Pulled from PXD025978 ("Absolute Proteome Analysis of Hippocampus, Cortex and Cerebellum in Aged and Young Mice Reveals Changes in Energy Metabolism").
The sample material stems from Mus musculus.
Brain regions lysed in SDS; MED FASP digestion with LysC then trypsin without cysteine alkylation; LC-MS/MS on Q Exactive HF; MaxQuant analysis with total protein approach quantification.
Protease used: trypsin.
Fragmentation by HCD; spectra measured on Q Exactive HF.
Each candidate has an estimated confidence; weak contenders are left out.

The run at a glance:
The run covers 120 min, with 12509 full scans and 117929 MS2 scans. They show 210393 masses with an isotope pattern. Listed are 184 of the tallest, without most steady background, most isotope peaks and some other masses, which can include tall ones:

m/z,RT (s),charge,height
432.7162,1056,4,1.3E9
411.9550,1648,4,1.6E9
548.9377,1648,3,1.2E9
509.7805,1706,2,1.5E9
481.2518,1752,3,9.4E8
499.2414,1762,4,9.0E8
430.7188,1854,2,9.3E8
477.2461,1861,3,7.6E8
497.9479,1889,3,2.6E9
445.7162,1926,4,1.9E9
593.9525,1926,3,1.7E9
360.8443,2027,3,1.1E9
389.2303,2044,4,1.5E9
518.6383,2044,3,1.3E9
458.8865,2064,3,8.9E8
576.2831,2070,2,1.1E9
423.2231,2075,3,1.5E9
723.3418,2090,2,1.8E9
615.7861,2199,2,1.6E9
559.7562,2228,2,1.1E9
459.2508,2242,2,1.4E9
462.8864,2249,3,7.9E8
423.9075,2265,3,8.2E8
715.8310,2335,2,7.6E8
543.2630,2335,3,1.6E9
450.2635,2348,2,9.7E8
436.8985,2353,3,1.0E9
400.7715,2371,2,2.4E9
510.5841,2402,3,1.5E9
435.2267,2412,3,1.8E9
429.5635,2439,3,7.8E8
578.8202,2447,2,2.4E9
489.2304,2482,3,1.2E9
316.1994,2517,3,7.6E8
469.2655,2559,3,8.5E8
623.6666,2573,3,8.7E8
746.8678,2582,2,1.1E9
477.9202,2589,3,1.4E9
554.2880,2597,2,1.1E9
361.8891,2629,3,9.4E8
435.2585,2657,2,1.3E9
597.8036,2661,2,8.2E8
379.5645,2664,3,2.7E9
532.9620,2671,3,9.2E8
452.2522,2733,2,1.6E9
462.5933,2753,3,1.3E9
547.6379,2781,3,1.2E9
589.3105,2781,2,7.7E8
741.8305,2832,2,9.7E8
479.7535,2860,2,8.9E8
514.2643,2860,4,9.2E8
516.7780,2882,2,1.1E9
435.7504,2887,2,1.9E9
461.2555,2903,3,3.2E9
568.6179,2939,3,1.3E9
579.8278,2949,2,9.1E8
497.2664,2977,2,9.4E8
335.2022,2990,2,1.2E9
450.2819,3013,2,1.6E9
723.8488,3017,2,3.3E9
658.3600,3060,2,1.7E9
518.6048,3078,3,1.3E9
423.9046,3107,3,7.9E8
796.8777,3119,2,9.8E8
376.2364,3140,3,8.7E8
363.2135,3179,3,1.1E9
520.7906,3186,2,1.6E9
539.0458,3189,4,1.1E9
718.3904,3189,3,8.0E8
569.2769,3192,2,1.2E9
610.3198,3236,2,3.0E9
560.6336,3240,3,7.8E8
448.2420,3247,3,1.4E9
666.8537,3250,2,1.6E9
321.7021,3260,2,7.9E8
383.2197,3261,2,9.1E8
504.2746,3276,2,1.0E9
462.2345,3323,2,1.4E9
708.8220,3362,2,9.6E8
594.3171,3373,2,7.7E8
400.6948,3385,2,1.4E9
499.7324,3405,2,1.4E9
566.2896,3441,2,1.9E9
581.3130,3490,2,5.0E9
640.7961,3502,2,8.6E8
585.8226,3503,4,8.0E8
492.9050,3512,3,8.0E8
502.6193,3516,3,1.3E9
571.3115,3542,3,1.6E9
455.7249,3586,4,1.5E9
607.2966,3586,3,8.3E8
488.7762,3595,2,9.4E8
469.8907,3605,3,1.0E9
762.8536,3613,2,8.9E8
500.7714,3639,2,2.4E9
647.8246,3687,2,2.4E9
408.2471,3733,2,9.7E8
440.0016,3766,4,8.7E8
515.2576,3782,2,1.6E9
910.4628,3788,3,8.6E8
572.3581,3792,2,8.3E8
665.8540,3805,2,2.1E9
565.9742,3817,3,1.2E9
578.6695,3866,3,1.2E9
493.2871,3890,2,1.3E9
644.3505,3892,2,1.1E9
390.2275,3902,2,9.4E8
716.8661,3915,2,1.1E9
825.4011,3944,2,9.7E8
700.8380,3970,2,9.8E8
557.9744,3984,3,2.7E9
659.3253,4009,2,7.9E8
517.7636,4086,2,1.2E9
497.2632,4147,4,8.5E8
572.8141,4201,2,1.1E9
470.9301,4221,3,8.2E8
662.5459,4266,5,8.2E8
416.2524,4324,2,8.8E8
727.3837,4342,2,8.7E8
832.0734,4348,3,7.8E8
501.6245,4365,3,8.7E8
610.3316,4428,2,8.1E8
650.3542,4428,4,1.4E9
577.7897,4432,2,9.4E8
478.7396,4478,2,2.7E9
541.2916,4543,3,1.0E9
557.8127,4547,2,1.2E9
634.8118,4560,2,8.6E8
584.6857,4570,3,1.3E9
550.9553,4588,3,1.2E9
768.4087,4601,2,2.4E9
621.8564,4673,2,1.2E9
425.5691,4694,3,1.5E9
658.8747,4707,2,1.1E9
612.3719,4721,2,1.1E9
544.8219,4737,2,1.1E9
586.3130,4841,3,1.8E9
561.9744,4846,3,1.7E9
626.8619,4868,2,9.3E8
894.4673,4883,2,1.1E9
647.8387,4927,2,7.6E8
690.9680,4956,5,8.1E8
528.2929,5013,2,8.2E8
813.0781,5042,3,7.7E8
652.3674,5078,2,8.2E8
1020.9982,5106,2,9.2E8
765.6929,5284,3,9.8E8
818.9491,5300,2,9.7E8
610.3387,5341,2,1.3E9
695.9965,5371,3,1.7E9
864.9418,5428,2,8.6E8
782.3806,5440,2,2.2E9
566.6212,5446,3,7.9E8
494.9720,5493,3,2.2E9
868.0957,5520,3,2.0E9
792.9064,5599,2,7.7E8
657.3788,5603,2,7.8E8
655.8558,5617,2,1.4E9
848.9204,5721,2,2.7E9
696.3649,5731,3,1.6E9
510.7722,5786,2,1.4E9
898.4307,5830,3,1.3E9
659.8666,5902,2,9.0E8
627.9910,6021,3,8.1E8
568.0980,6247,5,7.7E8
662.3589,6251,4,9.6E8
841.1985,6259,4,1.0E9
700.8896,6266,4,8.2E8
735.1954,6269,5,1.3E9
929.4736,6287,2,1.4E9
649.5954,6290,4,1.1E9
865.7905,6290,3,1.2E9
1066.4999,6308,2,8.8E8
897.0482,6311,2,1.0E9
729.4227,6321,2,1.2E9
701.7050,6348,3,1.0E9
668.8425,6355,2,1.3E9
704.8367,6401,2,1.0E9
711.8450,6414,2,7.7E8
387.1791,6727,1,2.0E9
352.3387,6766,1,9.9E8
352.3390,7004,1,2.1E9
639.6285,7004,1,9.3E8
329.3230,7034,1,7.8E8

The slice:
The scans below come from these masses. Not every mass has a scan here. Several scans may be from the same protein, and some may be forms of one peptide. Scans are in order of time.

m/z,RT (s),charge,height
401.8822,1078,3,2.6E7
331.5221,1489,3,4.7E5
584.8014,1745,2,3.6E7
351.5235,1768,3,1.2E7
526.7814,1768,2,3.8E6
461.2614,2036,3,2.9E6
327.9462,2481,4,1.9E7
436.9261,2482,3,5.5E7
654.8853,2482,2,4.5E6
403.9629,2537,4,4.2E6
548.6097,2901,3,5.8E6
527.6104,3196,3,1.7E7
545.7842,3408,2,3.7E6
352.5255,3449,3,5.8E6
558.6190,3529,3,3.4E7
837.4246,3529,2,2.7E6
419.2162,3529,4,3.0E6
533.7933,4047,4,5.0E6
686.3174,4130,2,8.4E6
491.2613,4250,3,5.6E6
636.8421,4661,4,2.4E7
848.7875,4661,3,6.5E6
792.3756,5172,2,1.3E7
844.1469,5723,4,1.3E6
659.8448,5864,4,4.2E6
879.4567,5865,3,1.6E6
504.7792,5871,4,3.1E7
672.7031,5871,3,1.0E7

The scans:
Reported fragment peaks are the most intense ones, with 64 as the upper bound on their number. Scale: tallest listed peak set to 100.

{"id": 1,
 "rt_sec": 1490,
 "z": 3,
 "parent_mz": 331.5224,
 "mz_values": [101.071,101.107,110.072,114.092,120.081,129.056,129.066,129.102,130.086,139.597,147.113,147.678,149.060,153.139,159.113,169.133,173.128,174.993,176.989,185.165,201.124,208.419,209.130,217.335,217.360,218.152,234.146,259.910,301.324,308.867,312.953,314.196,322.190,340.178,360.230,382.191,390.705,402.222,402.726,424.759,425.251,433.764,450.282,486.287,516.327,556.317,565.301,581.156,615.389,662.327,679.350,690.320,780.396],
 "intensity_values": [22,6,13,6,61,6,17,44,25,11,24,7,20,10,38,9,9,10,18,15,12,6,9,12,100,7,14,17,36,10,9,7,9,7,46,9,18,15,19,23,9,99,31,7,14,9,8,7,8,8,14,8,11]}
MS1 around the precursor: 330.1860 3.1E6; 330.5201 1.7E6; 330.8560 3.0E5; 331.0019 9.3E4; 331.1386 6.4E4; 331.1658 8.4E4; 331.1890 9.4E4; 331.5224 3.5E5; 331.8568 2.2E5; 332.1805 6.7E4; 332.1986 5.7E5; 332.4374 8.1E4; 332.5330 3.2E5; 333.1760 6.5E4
Labelled peaks: 147.113 [y1], 450.282 [y3], 565.301 [y4], 679.350 [y5], 340.178 [y5 2+], 780.396 [y6], 390.705 [y6 2+], 129.102 [y1-H2O], 130.086 [y1-NH3], 662.327 [y5-NH3], 382.191 [y6-NH3 2+], 185.165 [a2], 101.107 [imm K], 120.081 [imm F]
Candidate peptides:
- IVTNDFRK: 99%
Protein: Lysosomal Pro-X carboxypeptidase (Prcp, Q7TMR0)

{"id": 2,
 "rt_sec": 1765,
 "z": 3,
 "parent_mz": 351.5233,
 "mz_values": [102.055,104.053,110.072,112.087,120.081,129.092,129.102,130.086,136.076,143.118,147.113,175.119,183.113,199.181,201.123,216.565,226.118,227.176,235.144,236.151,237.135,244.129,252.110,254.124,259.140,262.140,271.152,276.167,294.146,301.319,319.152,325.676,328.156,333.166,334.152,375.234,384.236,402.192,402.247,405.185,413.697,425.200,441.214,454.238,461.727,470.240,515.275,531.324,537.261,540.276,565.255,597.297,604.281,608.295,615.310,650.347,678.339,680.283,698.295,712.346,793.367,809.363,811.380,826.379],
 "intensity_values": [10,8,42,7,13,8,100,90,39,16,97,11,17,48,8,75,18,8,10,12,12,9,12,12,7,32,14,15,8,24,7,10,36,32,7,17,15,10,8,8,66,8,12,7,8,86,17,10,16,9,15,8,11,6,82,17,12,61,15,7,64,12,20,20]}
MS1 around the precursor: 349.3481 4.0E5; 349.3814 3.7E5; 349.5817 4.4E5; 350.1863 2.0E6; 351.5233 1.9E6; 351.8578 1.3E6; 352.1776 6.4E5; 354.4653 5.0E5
Labelled peaks: 147.113 [y1], 262.140 [y2], 425.200 [y3], 712.346 [y5], 413.697 [y6 2+], 470.240 [y7 2+], 227.176 [b2], 129.102 [y1-H2O], 130.086 [y1-NH3], 244.129 [y2-H2O], 809.363 [y6-NH3], 405.185 [y6-NH3 2+], 461.727 [y7-NH3 2+], 199.181 [a2], 384.236 [internal LNR], 402.192 [internal NRM], 515.275 [internal LNRM], 565.255 [internal NRMY], 104.053 [imm M], 112.087 [imm R-NH3], 136.076 [imm Y]
Candidate peptides:
- LLNRMYDK: 99%
Protein: Long-chain-fatty-acid--CoA ligase 6 (Acsl6, Q91WC3)

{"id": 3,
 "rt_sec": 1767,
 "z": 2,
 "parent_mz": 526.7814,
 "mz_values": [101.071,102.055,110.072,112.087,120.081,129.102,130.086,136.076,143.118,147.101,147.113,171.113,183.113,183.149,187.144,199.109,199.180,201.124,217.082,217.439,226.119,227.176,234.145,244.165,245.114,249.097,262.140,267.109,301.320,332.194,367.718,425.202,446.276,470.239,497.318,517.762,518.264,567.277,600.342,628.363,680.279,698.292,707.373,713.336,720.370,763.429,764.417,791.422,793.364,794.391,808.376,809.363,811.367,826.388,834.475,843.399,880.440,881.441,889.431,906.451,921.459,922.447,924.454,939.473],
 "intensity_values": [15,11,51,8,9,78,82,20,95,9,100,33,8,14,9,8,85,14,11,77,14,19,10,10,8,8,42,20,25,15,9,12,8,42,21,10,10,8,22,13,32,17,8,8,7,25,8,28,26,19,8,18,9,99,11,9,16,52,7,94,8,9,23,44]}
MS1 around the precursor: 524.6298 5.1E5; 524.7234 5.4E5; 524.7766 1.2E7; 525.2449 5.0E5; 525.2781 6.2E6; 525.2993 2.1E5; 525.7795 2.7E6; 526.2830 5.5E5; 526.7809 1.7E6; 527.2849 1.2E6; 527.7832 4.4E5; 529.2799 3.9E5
Same neutral mass as scan 2, in a different charge state and at about the same time. Recurring here: scan 2's b2, y1, y2, y3 and y7 2+.
Labelled peaks: 147.113 [y1], 262.140 [y2], 425.202 [y3], 826.388 [y6], 939.473 [y7], 470.239 [y7 2+], 227.176 [b2], 497.318 [b4], 628.363 [b5], 791.422 [b6], 906.451 [b7], 129.102 [y1-H2O], 130.086 [y1-NH3], 245.114 [y2-NH3], 808.376 [y6-H2O], 809.363 [y6-NH3], 921.459 [y7-H2O], 922.447 [y7-NH3], 889.431 [b7-NH3], 199.180 [a2], 763.429 [a6], 518.264 [precursor-NH3 2+], 112.087 [imm R-NH3], 136.076 [imm Y]
Candidate peptides:
- LLNRMYDK: 99%
Protein: Long-chain-fatty-acid--CoA ligase 6 (Acsl6, Q91WC3)

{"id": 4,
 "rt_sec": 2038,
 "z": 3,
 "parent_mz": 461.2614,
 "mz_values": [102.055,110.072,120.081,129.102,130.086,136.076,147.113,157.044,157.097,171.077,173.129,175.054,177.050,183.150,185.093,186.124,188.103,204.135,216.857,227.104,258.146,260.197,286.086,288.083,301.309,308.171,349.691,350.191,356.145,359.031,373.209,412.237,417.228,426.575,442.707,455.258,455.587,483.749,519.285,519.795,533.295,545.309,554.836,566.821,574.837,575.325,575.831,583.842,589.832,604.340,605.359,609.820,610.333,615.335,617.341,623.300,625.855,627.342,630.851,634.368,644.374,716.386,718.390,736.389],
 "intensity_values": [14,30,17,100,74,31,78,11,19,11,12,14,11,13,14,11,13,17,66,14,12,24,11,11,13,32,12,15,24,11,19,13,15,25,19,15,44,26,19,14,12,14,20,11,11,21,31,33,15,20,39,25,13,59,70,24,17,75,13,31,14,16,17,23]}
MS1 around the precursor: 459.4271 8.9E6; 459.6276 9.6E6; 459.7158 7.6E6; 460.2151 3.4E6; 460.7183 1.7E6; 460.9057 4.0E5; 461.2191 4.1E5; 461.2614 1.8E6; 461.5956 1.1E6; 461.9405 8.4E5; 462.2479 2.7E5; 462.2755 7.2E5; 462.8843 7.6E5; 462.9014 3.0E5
Labelled peaks: 147.113 [y1], 204.135 [y2], 583.842 [y9 2+], 634.368 [y10 2+], 483.749 [b7 2+], 589.832 [b9 2+], 129.102 [y1-H2O], 130.086 [y1-NH3], 186.124 [y2-H2O], 575.325 [y9-NH3 2+], 625.855 [y10-NH3 2+], 609.820 [b10-NH3 2+], 188.103 [a2], 455.258 [precursor-H2O 3+], 455.587 [precursor-NH3 3+], 120.081 [imm F], 136.076 [imm Y]
Candidate peptides:
- NTFRQYRVLGK: 85%
Protein: G protein-coupled receptor kinase 6 (Grk6, O70293) (or a close relative)

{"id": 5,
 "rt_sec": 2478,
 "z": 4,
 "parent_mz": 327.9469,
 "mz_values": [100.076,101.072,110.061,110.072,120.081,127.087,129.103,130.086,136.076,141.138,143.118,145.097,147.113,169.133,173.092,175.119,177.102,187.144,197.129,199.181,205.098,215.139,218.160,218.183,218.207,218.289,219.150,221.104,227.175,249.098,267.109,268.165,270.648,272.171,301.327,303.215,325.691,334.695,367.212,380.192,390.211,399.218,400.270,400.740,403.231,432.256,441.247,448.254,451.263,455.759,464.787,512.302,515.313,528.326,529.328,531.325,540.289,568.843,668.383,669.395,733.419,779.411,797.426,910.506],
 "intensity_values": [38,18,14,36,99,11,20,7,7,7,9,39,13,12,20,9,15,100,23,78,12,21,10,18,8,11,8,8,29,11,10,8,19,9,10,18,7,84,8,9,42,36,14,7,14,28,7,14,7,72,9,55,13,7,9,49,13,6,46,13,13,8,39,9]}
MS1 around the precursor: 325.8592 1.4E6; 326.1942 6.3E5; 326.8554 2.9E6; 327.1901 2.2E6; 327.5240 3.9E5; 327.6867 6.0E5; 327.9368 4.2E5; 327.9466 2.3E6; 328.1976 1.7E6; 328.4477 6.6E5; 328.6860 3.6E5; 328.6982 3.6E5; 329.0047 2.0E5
Labelled peaks: 147.113 [y1], 303.215 [y2], 432.256 [y3], 531.325 [y4], 668.383 [y5], 334.695 [y5 2+], 797.426 [y6], 399.218 [y6 2+], 910.506 [y7], 455.759 [y7 2+], 512.302 [y8 2+], 568.843 [y9 2+], 173.092 [b2], 129.103 [y1-H2O], 130.086 [y1-NH3], 325.691 [y5-H2O 2+], 779.411 [y6-H2O], 390.211 [y6-H2O 2+], 268.165 [b3-H2O], 145.097 [a2], 187.144 [internal TL-CO], 197.129 [internal TL-H2O], 199.181 [internal LL-CO], 215.139 [internal TL], 227.175 [internal LL], 249.098 [internal EH-H2O], 267.109 [internal EH], 380.192 [internal LEH], 110.072 [imm H]
Candidate peptides:
- ATLLLEHVERK: 99%
Protein: Long-chain-fatty-acid--CoA ligase 6 (Acsl6, Q91WC3)

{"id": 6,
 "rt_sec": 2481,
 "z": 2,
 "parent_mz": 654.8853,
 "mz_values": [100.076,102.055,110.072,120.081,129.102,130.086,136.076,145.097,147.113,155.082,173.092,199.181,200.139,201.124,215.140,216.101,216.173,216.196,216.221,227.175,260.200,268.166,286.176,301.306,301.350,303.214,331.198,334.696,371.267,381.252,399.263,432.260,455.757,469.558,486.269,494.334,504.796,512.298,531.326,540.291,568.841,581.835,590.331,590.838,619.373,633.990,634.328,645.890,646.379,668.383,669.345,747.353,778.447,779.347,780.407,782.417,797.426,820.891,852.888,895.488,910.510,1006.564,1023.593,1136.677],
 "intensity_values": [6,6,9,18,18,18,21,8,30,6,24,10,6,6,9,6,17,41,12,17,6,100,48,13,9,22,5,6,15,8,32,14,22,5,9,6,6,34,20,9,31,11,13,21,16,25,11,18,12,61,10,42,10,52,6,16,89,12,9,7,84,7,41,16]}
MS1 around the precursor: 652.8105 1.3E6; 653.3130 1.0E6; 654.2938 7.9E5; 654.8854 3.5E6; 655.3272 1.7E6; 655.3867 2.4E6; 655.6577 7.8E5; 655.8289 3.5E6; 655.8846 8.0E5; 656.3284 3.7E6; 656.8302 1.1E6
Same neutral mass as scan 5, in a different charge state and at about the same time. Recurring here: that scan's y4, y5, y5 2+, y6, y7, y7 2+, y8 2+ and y9 2+.
Labelled peaks: 147.113 [y1], 303.214 [y2], 432.260 [y3], 531.326 [y4], 668.383 [y5], 334.696 [y5 2+], 797.426 [y6], 910.510 [y7], 455.757 [y7 2+], 1023.593 [y8], 512.298 [y8 2+], 1136.677 [y9], 568.841 [y9 2+], 619.373 [y10 2+], 173.092 [b2], 286.176 [b3], 399.263 [b4], 778.447 [b7], 1006.564 [b9], 581.835 [b10 2+], 129.102 [y1-H2O], 130.086 [y1-NH3], 780.407 [y6-NH3], 155.082 [b2-H2O], 268.166 [b3-H2O], 381.252 [b4-H2O], 494.334 [b5-H2O], 145.097 [a2], 371.267 [a4], 646.379 [precursor-NH3 2+], 199.181 [internal LL-CO], 215.140 [internal TL], 227.175 [internal LL], 102.055 [imm E], 110.072 [imm H]
Candidate peptides:
- ATLLLEHVERK: 99%
Protein: Long-chain-fatty-acid--CoA ligase 6 (Acsl6, Q91WC3)

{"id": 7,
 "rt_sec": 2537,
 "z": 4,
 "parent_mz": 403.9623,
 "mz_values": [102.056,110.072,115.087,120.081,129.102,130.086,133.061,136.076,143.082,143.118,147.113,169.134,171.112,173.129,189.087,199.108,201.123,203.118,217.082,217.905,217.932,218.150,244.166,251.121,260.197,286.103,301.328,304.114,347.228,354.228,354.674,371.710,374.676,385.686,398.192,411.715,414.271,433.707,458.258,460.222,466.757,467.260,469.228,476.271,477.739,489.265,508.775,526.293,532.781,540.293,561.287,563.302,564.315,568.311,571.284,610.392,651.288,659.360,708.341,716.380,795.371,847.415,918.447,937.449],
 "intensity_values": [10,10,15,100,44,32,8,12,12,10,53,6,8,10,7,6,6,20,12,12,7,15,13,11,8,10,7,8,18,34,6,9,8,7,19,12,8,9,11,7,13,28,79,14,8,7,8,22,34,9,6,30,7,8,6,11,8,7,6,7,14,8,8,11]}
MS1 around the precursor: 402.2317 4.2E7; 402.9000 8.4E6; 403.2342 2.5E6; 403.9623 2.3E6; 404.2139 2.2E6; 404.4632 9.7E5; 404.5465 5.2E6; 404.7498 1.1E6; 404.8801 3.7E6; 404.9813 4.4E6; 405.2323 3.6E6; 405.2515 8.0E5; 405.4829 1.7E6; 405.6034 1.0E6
Labelled peaks: 147.113 [y1], 260.197 [y2], 347.228 [y3], 476.271 [y4], 563.302 [y5], 143.082 [b2], 411.715 [b8 2+], 937.449 [b9], 469.228 [b9 2+], 129.102 [y1-H2O], 130.086 [y1-NH3], 458.258 [y4-H2O], 659.360 [y6-NH3], 460.222 [b9-H2O 2+], 115.087 [a2], 286.103 [internal SES-H2O], 304.114 [internal SES], 102.056 [imm E], 110.072 [imm H]
Candidate peptides:
- AASHRALDDISESIK: 99%
Protein: Oligoribonuclease, mitochondrial (Rexo2, Q9D8S4)

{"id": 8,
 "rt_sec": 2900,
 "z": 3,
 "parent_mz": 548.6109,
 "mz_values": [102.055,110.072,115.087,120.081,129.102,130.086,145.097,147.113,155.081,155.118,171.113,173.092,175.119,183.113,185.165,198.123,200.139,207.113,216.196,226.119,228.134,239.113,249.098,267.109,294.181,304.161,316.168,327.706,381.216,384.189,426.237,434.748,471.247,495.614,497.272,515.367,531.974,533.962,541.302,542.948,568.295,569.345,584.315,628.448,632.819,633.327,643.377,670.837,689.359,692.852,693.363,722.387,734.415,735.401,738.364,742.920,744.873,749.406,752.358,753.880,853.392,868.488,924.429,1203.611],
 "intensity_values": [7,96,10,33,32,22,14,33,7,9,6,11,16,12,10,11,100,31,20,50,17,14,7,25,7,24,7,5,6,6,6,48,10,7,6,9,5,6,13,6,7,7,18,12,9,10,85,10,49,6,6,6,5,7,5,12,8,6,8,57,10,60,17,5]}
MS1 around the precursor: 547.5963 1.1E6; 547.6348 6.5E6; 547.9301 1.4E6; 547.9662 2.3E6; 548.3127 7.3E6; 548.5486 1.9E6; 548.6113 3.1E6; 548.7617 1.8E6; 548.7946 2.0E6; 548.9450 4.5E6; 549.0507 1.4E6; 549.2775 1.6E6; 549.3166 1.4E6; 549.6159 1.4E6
Labelled peaks: 175.119 [y1], 304.161 [y2], 752.358 [y6], 568.295 [y9 2+], 632.819 [y10 2+], 689.359 [y11 2+], 753.880 [y12 2+], 267.109 [b2], 670.837 [b11 2+], 744.873 [y12-H2O 2+], 249.098 [b2-H2O], 239.113 [a2], 102.055 [imm E], 110.072 [imm H], 120.081 [imm F]
Candidate peptides:
- HEIENLRAFTEER: 99%
Protein: Inverted formin-2 (Inf2, Q0GNC1)
Looks chimeric with: ATADDELSFK (2+), giving 147.113 [y1], 173.092 [b2], 294.181 [y2], 381.216 [y3], 738.364 [y6], 853.392 [y7], 924.429 [y8]

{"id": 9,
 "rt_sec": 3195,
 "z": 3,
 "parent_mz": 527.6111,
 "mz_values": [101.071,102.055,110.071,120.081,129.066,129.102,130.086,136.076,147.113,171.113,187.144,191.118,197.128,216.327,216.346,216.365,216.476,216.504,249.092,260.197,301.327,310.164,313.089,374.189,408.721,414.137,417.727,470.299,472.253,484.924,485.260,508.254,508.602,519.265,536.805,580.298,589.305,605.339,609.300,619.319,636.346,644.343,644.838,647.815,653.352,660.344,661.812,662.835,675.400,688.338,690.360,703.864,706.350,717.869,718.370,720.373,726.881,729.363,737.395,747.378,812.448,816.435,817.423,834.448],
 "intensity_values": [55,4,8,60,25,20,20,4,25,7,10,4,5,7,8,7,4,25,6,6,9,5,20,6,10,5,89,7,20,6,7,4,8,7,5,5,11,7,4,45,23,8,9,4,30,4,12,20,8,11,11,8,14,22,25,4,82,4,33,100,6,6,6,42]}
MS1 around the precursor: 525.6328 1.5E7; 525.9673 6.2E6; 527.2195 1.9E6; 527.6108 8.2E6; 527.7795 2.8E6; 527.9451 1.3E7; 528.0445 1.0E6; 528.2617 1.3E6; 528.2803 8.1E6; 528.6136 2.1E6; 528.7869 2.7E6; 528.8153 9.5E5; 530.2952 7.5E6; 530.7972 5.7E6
Labelled peaks: 147.113 [y1], 636.346 [y5], 737.395 [y6], 834.448 [y7], 417.727 [y7 2+], 726.881 [y12 2+], 484.924 [y12 3+], 508.602 [y13 3+], 129.066 [b2], 519.265 [b5], 747.378 [b7], 374.189 [b7 2+], 129.102 [y1-H2O], 130.086 [y1-NH3], 619.319 [y5-NH3], 310.164 [y5-NH3 2+], 720.373 [y6-NH3], 816.435 [y7-H2O], 817.423 [y7-NH3], 408.721 [y7-H2O 2+], 644.838 [y11-NH3 2+], 718.370 [y12-NH3 2+], 729.363 [b7-H2O], 101.071 [a2], 472.253 [internal SRLD], 688.338 [internal PTGRFE], 102.055 [imm E], 120.081 [imm F], 485.260 [y12 3+ iso1]
Candidate peptides:
- GAFSRLDPTGRFEK: 99%
Protein: 2,4-dienoyl-CoA reductase [(3E)-enoyl-CoA-producing], mitochondrial (Decr1, Q9CQ62)

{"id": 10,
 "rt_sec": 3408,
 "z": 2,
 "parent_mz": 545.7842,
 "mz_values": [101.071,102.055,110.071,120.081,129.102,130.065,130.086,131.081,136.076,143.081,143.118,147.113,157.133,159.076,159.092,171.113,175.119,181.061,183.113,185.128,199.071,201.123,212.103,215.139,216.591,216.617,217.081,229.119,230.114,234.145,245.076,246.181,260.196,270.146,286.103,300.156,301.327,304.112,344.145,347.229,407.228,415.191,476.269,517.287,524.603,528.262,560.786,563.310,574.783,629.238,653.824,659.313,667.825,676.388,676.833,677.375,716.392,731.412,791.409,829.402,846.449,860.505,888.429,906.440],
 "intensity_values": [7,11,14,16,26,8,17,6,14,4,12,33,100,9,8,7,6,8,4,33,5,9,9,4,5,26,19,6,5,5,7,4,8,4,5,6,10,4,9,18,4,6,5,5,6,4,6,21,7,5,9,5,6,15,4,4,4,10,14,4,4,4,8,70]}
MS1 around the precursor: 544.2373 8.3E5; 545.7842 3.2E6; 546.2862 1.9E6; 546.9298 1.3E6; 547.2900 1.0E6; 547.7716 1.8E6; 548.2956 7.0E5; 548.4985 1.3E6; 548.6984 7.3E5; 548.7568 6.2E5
Against scan 7, the neutral mass is about 522.27 Da lighter. Shared peaks include that scan's y1, y2, y3, y4 and y5.
Labelled peaks: 147.113 [y1], 260.196 [y2], 347.229 [y3], 476.269 [y4], 563.310 [y5], 676.388 [y6], 791.409 [y7], 906.440 [y8], 185.128 [b2], 300.156 [b3], 528.262 [b5], 129.102 [y1-H2O], 130.086 [y1-NH3], 888.429 [y8-H2O], 157.133 [a2], 183.113 [internal IS-H2O], 199.071 [internal SE-H2O], 201.123 [internal IS], 217.081 [internal SE], 229.119 [internal LD], 286.103 [internal SES-H2O], 304.112 [internal SES], 344.145 [internal LDD], 102.055 [imm E]
Candidate peptides:
- ALDDISESIK: 99%
Protein: Oligoribonuclease, mitochondrial (Rexo2, Q9D8S4)

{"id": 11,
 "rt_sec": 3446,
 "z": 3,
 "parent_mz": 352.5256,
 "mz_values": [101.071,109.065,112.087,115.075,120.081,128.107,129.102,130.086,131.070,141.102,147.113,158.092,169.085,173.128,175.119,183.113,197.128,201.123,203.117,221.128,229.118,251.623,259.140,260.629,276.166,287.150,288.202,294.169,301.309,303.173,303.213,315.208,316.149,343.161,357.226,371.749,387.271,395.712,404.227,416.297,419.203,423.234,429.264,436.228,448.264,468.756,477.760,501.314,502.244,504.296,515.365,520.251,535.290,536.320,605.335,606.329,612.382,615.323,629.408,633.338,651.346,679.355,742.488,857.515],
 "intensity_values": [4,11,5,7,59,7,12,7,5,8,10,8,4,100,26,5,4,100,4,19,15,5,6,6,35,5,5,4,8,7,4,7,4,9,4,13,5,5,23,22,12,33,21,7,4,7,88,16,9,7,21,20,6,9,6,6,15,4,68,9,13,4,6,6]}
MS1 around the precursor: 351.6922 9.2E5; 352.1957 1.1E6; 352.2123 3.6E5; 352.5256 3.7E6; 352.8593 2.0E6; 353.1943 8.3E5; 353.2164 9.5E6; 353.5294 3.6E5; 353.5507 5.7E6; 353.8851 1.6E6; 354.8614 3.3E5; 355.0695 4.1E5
Labelled peaks: 175.119 [y1], 276.166 [y2], 423.234 [y3], 536.320 [y4], 651.346 [y5], 404.227 [y6 2+], 477.760 [y7 2+], 203.117 [b3 2+], 520.251 [b4], 260.629 [b4 2+], 633.338 [b5], 158.092 [y1-NH3], 259.140 [y2-NH3], 395.712 [y6-NH3 2+], 468.756 [y7-H2O 2+], 502.244 [b4-H2O], 251.623 [b4-H2O 2+], 615.323 [b5-H2O], 221.128 [a2], 605.335 [a5], 419.203 [internal FRD], 112.087 [imm R-NH3], 120.081 [imm F]
Candidate peptides:
- TFRDLFTR: 99%
Protein: Inverted formin-2 (Inf2, Q0GNC1)
Looks chimeric with: SLDINVLRK (3+), giving 147.113 [y1], 201.123 [b2], 303.213 [y2], 316.149 [b3], 416.297 [y3], 515.365 [y4], 629.408 [y5], 742.488 [y6], 857.515 [y7]

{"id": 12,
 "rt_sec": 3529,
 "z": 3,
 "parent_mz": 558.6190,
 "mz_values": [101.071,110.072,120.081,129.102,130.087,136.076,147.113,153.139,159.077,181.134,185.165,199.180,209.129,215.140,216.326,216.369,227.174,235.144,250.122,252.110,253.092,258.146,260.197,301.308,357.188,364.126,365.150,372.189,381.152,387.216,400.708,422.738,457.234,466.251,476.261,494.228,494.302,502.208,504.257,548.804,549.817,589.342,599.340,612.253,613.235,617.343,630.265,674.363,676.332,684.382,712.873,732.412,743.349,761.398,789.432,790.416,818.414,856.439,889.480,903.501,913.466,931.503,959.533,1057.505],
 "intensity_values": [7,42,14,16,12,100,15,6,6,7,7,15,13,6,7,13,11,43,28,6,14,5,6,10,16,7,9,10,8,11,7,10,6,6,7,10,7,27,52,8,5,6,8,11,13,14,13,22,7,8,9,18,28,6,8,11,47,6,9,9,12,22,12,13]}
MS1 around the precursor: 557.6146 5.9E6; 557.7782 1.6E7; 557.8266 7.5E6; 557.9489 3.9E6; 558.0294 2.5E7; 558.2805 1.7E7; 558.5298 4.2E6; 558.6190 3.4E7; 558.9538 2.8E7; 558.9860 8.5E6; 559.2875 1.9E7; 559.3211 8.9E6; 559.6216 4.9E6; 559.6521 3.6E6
Labelled peaks: 147.113 [y1], 250.122 [y2], 365.150 [y3], 502.208 [y4], 630.265 [y5], 743.349 [y6], 856.439 [y7], 913.466 [y8], 457.234 [y8 2+], 1057.505 [y10], 357.188 [b3], 504.257 [b4], 617.343 [b5], 674.363 [b6], 761.398 [b7], 818.414 [b8], 931.503 [b9], 466.251 [b9 2+], 712.873 [b13 2+], 129.102 [y1-H2O], 130.087 [y1-NH3], 612.253 [y5-H2O], 613.235 [y5-NH3], 599.340 [b5-H2O], 372.189 [b7-H2O 2+], 400.708 [b8-H2O 2+], 476.261 [a4], 589.342 [a5], 790.416 [a8], 903.501 [a9], 199.180 [internal LL-CO], 227.174 [internal LL], 253.092 [internal HD], 258.146 [internal LGS], 381.152 [internal QHD], 101.071 [imm Q], 110.072 [imm H], 120.081 [imm F]
Candidate peptides:
- RAEFLGSGLLQHDCK: 99%
Protein: Long-chain-fatty-acid--CoA ligase 6 (Acsl6, Q91WC3)

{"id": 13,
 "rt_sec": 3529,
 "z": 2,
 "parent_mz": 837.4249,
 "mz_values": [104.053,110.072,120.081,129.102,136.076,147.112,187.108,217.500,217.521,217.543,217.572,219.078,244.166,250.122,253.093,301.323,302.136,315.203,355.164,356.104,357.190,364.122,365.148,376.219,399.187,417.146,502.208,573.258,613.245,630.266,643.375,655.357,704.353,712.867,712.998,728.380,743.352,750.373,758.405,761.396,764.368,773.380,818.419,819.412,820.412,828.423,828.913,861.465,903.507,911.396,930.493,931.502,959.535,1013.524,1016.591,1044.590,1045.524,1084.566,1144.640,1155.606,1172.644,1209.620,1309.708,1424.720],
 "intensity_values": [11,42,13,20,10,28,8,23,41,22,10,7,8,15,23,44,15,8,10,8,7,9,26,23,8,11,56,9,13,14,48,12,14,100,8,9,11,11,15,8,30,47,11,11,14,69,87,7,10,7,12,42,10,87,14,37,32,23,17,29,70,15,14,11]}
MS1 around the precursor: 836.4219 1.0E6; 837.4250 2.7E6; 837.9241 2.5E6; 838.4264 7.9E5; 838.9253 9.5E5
Same neutral mass as scan 12, at another charge and at about the same time. Shared peaks include scan 12's b9, b13 2+, y1, y2, y3, y4, y5 and y6.
Labelled peaks: 147.112 [y1], 250.122 [y2], 365.148 [y3], 502.208 [y4], 630.266 [y5], 743.352 [y6], 357.190 [b3], 761.396 [b7], 818.419 [b8], 931.502 [b9], 1044.590 [b10], 1172.644 [b11], 1309.708 [b12], 655.357 [b12 2+], 1424.720 [b13], 712.867 [b13 2+], 764.368 [b14 2+], 129.102 [y1-H2O], 613.245 [y5-NH3], 750.373 [y14-H2O 2+], 1155.606 [b11-NH3], 704.353 [b13-NH3 2+], 903.507 [a9], 1016.591 [a10], 828.423 [precursor-H2O 2+], 828.913 [precursor-NH3 2+], 253.093 [internal HD], 356.104 [internal HDC], 110.072 [imm H], 120.081 [imm F]
Candidate peptides:
- RAEFLGSGLLQHDCK: 99%
Protein: Long-chain-fatty-acid--CoA ligase 6 (Acsl6, Q91WC3)

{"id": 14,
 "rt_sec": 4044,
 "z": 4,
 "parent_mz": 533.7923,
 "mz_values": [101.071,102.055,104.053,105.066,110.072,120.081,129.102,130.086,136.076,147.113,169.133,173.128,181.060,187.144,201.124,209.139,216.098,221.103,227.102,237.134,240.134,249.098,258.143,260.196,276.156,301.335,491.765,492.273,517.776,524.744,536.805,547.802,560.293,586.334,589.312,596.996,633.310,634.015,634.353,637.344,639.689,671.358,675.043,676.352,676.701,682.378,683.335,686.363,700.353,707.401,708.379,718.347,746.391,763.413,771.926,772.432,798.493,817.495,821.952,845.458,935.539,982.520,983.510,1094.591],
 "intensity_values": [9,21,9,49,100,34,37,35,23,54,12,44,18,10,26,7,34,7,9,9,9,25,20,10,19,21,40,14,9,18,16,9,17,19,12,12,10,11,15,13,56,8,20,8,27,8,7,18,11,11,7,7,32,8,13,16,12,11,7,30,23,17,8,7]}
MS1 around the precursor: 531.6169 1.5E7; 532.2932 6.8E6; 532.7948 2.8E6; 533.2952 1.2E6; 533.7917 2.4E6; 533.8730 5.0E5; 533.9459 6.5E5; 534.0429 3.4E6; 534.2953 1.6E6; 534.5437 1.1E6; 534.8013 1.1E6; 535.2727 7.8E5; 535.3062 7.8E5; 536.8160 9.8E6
Labelled peaks: 147.113 [y1], 276.156 [y2], 633.310 [y5], 746.391 [y6], 845.458 [y7], 982.520 [y8], 491.765 [y8 2+], 560.293 [y9 2+], 596.996 [y15 3+], 639.689 [y16 3+], 682.378 [y17 3+], 216.098 [b2], 686.363 [b6], 129.102 [y1-H2O], 130.086 [y1-NH3], 258.143 [y2-H2O], 173.128 [internal VT-CO], 201.124 [internal VT], 209.139 [internal HV-CO], 237.134 [internal HV], 101.071 [imm Q], 102.055 [imm E], 110.072 [imm H]
Candidate peptides:
- SQQSRVTLLHHVLEEVEK: 99%
Protein: Inverted formin-2 (Inf2, Q0GNC1)

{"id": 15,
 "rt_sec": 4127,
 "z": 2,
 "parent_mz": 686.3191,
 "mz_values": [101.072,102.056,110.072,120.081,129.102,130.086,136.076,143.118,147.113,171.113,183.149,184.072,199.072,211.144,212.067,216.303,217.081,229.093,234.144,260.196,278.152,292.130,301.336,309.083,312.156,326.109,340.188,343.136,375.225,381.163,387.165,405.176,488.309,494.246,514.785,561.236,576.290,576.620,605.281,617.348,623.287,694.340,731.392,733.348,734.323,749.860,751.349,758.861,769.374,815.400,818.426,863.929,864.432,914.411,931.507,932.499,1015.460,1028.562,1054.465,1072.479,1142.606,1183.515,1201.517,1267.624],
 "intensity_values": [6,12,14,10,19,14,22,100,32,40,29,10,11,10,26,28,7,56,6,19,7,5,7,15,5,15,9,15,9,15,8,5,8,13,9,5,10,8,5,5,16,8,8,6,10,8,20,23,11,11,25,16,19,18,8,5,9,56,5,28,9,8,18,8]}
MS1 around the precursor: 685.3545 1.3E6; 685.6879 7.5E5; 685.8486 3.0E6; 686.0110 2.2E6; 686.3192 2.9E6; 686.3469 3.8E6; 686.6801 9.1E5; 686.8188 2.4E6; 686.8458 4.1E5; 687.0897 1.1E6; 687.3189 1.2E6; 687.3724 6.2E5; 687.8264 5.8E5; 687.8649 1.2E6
Labelled peaks: 147.113 [y1], 278.152 [y2], 381.163 [y3], 494.246 [y4], 623.287 [y5], 751.349 [y6], 914.411 [y7], 1015.460 [y8], 1072.479 [y9], 1201.517 [y10], 171.113 [b2], 129.102 [y1-H2O], 130.086 [y1-NH3], 605.281 [y5-H2O], 734.323 [y6-NH3], 1054.465 [y9-H2O], 1183.515 [y10-H2O], 143.118 [a2], 101.072 [imm Q], 102.056 [imm E], 136.076 [imm Y]
Candidate peptides:
- GIEGTYQELCMK: 99%
Protein: Long-chain-fatty-acid--CoA ligase 6 (Acsl6, Q91WC3)
Looks chimeric with: NNNPLSNELDLK (2+), giving 229.093 [b2], 260.196 [y2], 343.136 [b3], 375.225 [y3], 488.309 [y4], 617.348 [y5], 731.392 [y6], 818.426 [y7], 931.507 [y8], 1028.562 [y9], 1142.606 [y10]

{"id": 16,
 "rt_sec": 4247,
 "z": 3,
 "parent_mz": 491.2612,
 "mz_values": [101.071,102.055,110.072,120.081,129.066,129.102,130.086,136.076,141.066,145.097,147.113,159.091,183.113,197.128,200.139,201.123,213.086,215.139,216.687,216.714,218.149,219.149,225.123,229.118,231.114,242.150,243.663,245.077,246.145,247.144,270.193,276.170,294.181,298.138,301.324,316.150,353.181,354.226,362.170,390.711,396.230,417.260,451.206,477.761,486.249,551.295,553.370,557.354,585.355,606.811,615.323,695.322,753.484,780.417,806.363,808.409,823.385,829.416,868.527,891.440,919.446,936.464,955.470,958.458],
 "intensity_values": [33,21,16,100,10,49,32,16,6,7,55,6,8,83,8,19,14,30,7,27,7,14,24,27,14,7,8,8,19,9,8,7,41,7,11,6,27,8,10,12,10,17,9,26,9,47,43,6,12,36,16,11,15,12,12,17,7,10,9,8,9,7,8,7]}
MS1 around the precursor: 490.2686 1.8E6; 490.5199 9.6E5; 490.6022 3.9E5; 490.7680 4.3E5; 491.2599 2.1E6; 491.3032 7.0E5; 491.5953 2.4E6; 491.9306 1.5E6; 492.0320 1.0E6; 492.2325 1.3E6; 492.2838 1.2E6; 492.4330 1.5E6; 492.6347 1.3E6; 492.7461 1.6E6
Labelled peaks: 147.113 [y1], 294.181 [y2], 396.230 [y6 2+], 477.761 [y7 2+], 551.295 [y8 2+], 615.323 [y9 2+], 129.102 [y1-H2O], 130.086 [y1-NH3], 276.170 [y2-H2O], 606.811 [y9-NH3 2+], 225.123 [b2-H2O], 353.181 [b3-H2O], 102.055 [a1], 215.139 [a2], 242.150 [internal LQ], 101.071 [imm Q], 120.081 [imm F], 136.076 [imm Y]
Candidate peptides:
- ELQFYRNNIFK: 99%
Protein: Oligoribonuclease, mitochondrial (Rexo2, Q9D8S4)

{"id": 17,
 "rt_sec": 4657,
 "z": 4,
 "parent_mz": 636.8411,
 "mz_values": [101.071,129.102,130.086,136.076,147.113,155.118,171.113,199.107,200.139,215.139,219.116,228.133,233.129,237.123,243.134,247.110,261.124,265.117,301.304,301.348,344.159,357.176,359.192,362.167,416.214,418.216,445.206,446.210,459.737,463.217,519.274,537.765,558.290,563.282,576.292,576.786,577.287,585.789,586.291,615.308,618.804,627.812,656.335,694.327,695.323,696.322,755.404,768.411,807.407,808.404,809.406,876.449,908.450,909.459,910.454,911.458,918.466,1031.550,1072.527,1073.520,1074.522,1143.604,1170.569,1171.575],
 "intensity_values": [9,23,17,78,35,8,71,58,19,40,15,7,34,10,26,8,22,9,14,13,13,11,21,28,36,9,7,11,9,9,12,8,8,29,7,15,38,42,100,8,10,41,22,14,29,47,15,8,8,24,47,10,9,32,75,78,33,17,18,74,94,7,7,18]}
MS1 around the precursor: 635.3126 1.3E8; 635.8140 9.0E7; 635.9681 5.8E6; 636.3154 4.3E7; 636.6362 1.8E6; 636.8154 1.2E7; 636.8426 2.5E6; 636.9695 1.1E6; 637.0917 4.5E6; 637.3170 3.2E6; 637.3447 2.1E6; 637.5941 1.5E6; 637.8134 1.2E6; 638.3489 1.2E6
Labelled peaks: 147.113 [y1], 519.274 [y5], 656.335 [y6], 755.404 [y7], 918.466 [y8], 459.737 [y8 2+], 1031.550 [y9], 243.134 [b2], 357.176 [b3], 129.102 [y1-H2O], 130.086 [y1-NH3], 615.308 [b5-H2O], 215.139 [a2], 101.071 [imm Q], 136.076 [imm Y]
Candidate peptides:
- IENIYIRSEPVAQIYVHGDSLK: 90%
Protein: Long-chain-fatty-acid--CoA ligase 6 (Acsl6, Q91WC3)

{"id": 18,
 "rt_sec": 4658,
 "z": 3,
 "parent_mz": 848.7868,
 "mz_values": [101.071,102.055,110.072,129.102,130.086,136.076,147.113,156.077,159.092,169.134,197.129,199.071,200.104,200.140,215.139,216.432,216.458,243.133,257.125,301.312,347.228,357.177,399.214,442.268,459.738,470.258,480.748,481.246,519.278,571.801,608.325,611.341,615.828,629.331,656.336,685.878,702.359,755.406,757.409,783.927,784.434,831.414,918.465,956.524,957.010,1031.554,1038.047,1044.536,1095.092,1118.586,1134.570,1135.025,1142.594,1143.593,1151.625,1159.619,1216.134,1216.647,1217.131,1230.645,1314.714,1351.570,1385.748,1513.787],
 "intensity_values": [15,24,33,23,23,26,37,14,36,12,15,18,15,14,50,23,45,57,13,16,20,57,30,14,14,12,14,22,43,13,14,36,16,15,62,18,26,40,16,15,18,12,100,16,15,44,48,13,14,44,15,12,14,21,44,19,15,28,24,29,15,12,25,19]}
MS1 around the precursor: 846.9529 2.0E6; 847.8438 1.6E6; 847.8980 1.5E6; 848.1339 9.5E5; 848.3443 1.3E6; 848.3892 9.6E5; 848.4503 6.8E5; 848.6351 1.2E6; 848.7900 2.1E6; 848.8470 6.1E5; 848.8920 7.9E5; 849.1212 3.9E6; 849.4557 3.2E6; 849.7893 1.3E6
The same neutral mass as scan 17, at another charge and at about the same time. Recurring here: scan 17's b3, y1, y5, y6, y7, y8, y8 2+ and y9.
Labelled peaks: 147.113 [y1], 347.228 [y3], 519.278 [y5], 656.336 [y6], 755.406 [y7], 918.465 [y8], 459.738 [y8 2+], 1031.554 [y9], 1159.619 [y10], 1230.645 [y11], 615.828 [y11 2+], 956.524 [y17 2+], 1038.047 [y18 2+], 1151.625 [y20 2+], 1216.134 [y21 2+], 243.133 [b2], 357.177 [b3], 470.258 [b4], 1118.586 [b9], 608.325 [b10 2+], 1314.714 [b11], 1385.748 [b12], 1513.787 [b13], 757.409 [b13 2+], 129.102 [y1-H2O], 130.086 [y1-NH3], 1142.594 [y10-NH3], 571.801 [y10-NH3 2+], 1134.570 [b20-NH3 2+], 215.139 [a2], 442.268 [a4], 169.134 [internal PV-CO], 197.129 [internal PV], 200.104 [internal AQ], 101.071 [imm Q], 102.055 [imm E], 110.072 [imm H], 136.076 [imm Y]
Candidate peptides:
- IENIYIRSEPVAQIYVHGDSLK: 99%
Protein: Long-chain-fatty-acid--CoA ligase 6 (Acsl6, Q91WC3)

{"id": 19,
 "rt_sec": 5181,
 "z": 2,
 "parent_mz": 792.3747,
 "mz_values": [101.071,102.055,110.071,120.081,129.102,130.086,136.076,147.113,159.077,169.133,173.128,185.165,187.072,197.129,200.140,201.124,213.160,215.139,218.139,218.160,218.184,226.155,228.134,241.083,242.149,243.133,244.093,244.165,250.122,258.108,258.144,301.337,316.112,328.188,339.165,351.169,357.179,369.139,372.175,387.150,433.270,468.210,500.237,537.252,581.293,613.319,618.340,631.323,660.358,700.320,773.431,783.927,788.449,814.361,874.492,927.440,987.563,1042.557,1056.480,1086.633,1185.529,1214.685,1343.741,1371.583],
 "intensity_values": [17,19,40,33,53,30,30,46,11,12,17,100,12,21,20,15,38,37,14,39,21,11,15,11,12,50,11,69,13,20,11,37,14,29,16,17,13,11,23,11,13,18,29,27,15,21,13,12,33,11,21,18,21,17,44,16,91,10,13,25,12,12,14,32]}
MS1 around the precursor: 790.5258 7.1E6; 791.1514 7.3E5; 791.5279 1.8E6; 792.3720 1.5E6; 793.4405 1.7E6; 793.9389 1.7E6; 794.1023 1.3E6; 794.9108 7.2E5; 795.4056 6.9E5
Labelled peaks: 147.113 [y1], 250.122 [y2], 351.169 [y3], 537.252 [y4], 700.320 [y5], 814.361 [y6], 927.440 [y7], 1056.480 [y8], 1185.529 [y9], 1371.583 [y11], 213.160 [b2], 328.188 [b3], 129.102 [y1-H2O], 130.086 [y1-NH3], 185.165 [a2], 316.112 [internal DAE], 339.165 [internal ELN-H2O], 357.179 [internal ELN], 372.175 [internal EEL], 102.055 [imm E], 136.076 [imm Y]
Candidate peptides:
- LVDAEELNYWTCK: 99%
Protein: Long-chain-fatty-acid--CoA ligase 6 (Acsl6, Q91WC3)

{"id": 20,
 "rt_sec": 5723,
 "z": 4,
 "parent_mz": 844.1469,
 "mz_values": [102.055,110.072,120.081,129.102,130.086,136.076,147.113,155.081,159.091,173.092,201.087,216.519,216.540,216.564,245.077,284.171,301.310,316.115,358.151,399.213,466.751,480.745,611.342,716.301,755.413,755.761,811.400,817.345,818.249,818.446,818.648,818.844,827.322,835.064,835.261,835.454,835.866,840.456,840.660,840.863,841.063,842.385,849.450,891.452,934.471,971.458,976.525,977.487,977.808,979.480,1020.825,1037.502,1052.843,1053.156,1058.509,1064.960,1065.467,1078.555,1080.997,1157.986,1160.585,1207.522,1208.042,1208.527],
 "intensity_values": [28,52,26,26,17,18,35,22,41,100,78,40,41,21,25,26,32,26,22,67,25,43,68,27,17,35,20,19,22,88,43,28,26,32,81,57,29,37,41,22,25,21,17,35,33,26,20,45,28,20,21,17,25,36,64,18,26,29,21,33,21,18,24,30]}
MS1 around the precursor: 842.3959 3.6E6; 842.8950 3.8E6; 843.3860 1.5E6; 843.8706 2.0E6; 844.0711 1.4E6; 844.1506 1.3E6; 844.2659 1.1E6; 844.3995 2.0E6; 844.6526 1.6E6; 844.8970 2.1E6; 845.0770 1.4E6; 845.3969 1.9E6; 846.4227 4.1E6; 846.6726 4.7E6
Labelled peaks: 147.113 [y1], 284.171 [y2], 849.450 [y7], 1037.502 [y18 2+], 1080.997 [y19 2+], 1058.509 [y27 3+], 201.087 [b2], 316.115 [b3], 842.385 [b22 3+], 129.102 [y1-H2O], 130.086 [y1-NH3], 971.458 [y17-NH3 2+], 173.092 [a2], 102.055 [imm E], 110.072 [imm H], 120.081 [imm F]
Candidate peptides:
- AEDEEELQRISDGINMNSHQEVFASLFHK: 90%
Protein: Inverted formin-2 (Inf2, Q0GNC1)

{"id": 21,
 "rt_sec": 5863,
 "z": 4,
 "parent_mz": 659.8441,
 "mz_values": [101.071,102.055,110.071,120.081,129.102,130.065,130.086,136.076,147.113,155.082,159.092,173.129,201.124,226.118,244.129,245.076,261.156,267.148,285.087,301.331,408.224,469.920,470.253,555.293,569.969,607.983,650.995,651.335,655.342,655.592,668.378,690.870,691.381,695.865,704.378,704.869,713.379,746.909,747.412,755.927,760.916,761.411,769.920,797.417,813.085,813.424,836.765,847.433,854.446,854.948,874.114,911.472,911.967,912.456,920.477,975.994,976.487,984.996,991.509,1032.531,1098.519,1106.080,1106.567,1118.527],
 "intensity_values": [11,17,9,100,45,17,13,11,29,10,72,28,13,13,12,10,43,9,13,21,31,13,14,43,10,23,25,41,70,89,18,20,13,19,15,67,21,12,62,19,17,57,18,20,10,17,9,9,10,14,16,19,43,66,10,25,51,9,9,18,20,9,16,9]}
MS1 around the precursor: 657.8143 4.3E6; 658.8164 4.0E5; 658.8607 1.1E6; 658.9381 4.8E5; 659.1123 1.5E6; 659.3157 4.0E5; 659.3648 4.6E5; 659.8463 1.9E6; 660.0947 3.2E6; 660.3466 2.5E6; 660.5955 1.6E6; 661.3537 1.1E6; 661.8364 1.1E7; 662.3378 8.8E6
Labelled peaks: 147.113 [y1], 261.156 [y2], 408.224 [y3], 555.293 [y4], 668.378 [y5], 797.417 [y6], 912.456 [y7], 1098.519 [y8], 813.085 [y20 3+], 836.765 [y21 3+], 713.379 [b13 2+], 769.920 [b14 2+], 920.477 [b16 2+], 984.996 [b17 2+], 129.102 [y1-H2O], 130.086 [y1-NH3], 244.129 [y2-NH3], 704.378 [b13-H2O 2+], 704.869 [b13-NH3 2+], 760.916 [b14-H2O 2+], 761.411 [b14-NH3 2+], 854.446 [b15-NH3 2+], 911.472 [b16-H2O 2+], 911.967 [b16-NH3 2+], 975.994 [b17-H2O 2+], 976.487 [b17-NH3 2+], 1032.531 [b18-H2O 2+], 1106.080 [b19-H2O 2+], 1106.567 [b19-NH3 2+], 101.071 [a1], 655.342 [precursor-H2O 4+], 655.592 [precursor-NH3 4+], 173.129 [internal SI-CO], 201.124 [internal SI], 245.076 [internal DE], 102.055 [imm E], 120.081 [imm F], 159.092 [imm W], 813.424 [y20 3+ iso1], 854.948 [b15-NH3 2+ iso1]
Candidate peptides:
- QAEVRSGIIRNNSIWDELFFNK: 99%
Protein: Long-chain-fatty-acid--CoA ligase 6 (Acsl6, Q91WC3)

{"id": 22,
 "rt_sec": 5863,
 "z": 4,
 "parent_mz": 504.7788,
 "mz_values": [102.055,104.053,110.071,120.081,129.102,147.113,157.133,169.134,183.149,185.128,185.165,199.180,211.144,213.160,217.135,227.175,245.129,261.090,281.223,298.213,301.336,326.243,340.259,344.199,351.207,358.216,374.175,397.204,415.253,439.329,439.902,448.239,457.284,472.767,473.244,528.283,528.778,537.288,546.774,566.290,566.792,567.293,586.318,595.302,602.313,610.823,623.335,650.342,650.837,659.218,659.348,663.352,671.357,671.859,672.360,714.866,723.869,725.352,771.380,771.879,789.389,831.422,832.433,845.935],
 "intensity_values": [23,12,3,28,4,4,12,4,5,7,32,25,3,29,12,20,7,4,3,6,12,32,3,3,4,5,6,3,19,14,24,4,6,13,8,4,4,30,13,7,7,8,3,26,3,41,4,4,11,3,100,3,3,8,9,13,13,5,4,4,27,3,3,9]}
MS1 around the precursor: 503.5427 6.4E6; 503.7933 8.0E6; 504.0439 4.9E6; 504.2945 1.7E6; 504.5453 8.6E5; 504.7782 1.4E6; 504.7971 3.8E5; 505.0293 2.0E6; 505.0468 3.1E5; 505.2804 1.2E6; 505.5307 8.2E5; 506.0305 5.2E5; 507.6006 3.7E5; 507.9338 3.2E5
Labelled peaks: 147.113 [y1], 415.253 [y7 2+], 472.767 [y8 2+], 537.288 [y9 2+], 610.823 [y10 2+], 659.348 [y11 2+], 439.902 [y11 3+], 723.869 [y12 2+], 789.389 [y13 2+], 845.935 [y14 2+], 213.160 [b2], 326.243 [b3], 439.329 [b4], 129.102 [y1-H2O], 528.283 [y9-H2O 2+], 528.778 [y9-NH3 2+], 602.313 [y10-NH3 2+], 650.342 [y11-H2O 2+], 650.837 [y11-NH3 2+], 714.866 [y12-H2O 2+], 185.165 [a2], 157.133 [internal AL-CO], 185.128 [internal AL], 199.180 [internal IL-CO], 217.135 [internal LM-CO], 227.175 [internal IL], 245.129 [internal LM], 261.090 [internal ME], 358.216 [internal ILM], 374.175 [internal LME], 457.284 [internal VILM], 102.055 [imm E], 104.053 [imm M], 120.081 [imm F]
Candidate peptides:
- LVILMEPFEDALRERGK: 99%
Protein: Long-chain-fatty-acid--CoA ligase 6 (Acsl6, Q91WC3)

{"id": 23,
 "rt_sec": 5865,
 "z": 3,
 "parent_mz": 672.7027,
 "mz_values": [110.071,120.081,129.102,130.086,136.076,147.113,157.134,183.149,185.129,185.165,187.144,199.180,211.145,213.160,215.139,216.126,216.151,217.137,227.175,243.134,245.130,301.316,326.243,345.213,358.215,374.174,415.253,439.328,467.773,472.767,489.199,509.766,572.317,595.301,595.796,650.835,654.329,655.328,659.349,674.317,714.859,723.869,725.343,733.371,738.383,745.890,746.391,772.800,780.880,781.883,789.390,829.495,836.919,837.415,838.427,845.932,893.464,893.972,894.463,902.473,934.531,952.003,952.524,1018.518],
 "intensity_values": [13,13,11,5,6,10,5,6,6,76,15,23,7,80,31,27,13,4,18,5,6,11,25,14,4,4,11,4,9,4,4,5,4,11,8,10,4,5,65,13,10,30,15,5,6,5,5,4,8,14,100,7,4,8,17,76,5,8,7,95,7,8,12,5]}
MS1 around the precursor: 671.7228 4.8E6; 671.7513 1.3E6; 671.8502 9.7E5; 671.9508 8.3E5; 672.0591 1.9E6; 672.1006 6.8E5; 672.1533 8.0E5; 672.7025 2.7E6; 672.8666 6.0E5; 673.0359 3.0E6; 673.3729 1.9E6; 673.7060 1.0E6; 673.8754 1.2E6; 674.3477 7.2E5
The same neutral mass as scan 22, at another charge and at about the same time. Shared peaks include that scan's b4, y1, y7 2+, y8 2+, y11 2+, y12 2+, y13 2+ and y14 2+.
Labelled peaks: 147.113 [y1], 829.495 [y7], 415.253 [y7 2+], 472.767 [y8 2+], 659.349 [y11 2+], 723.869 [y12 2+], 789.390 [y13 2+], 845.932 [y14 2+], 902.473 [y15 2+], 952.003 [y16 2+], 213.160 [b2], 326.243 [b3], 439.328 [b4], 129.102 [y1-H2O], 130.086 [y1-NH3], 650.835 [y11-NH3 2+], 714.859 [y12-H2O 2+], 780.880 [y13-NH3 2+], 836.919 [y14-H2O 2+], 837.415 [y14-NH3 2+], 893.464 [y15-H2O 2+], 185.165 [a2], 157.134 [internal AL-CO], 185.129 [internal AL], 199.180 [internal IL-CO], 217.137 [internal LM-CO], 227.175 [internal IL], 245.130 [internal LM], 358.215 [internal ILM], 374.174 [internal LME], 489.199 [internal PFED], 120.081 [imm F], 893.972 [y15-H2O 2+ iso1]
Candidate peptides:
- LVILMEPFEDALRERGK: 99%
Protein: Long-chain-fatty-acid--CoA ligase 6 (Acsl6, Q91WC3)

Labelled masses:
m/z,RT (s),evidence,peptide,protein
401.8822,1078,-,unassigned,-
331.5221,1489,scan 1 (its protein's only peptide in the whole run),IVTNDFRK,Prcp (rests on one peptide)
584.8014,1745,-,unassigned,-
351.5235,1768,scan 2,LLNRMYDK,Acsl6
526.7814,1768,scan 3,LLNRMYDK,Acsl6
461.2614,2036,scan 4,NTFRQYRVLGK,Grk6 (or a close relative)
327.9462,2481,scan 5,ATLLLEHVERK,Acsl6
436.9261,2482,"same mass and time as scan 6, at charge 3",ATLLLEHVERK,Acsl6
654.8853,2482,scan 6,ATLLLEHVERK,Acsl6
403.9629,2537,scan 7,AASHRALDDISESIK,Rexo2
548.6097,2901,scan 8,HEIENLRAFTEER,Inf2
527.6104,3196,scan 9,GAFSRLDPTGRFEK,Decr1
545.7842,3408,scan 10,ALDDISESIK,Rexo2
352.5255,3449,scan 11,TFRDLFTR,Inf2
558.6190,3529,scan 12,RAEFLGSGLLQHDCK,Acsl6
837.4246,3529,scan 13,RAEFLGSGLLQHDCK,Acsl6
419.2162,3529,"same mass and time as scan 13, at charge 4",RAEFLGSGLLQHDCK,Acsl6
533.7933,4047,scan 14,SQQSRVTLLHHVLEEVEK,Inf2
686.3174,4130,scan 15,GIEGTYQELCMK,Acsl6
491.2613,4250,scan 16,ELQFYRNNIFK,Rexo2
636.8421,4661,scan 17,IENIYIRSEPVAQIYVHGDSLK,Acsl6
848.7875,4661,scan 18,IENIYIRSEPVAQIYVHGDSLK,Acsl6
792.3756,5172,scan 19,LVDAEELNYWTCK,Acsl6
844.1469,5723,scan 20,AEDEEELQRISDGINMNSHQEVFASLFHK,Inf2
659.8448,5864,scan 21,QAEVRSGIIRNNSIWDELFFNK,Acsl6
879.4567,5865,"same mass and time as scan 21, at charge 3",QAEVRSGIIRNNSIWDELFFNK,Acsl6
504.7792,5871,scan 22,LVILMEPFEDALRERGK,Acsl6
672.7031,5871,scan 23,LVILMEPFEDALRERGK,Acsl6

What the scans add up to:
- Scans 2, 3, 5, 6, 12, 13, 15, 17, 18, 19, 21, 22 and 23: 8 peptides of Long-chain-fatty-acid--CoA ligase 6 (Acsl6, Q91WC3). These scans cover residues 129-143, 206-216, 223-239, 369-376, 398-419, 491-503, 573-594 and 616-627 of its 697 residues.
- Scans 7, 10 and 16: 3 peptides of Oligoribonuclease, mitochondrial (Rexo2, Q9D8S4). These scans cover residues 191-216 of its 237 residues.
- Scans 8, 11, 14 and 20: 4 peptides of Inverted formin-2 (Inf2, Q0GNC1). These scans cover residues 253-281, 716-728, 826-843 and 948-955 of its 1273 residues.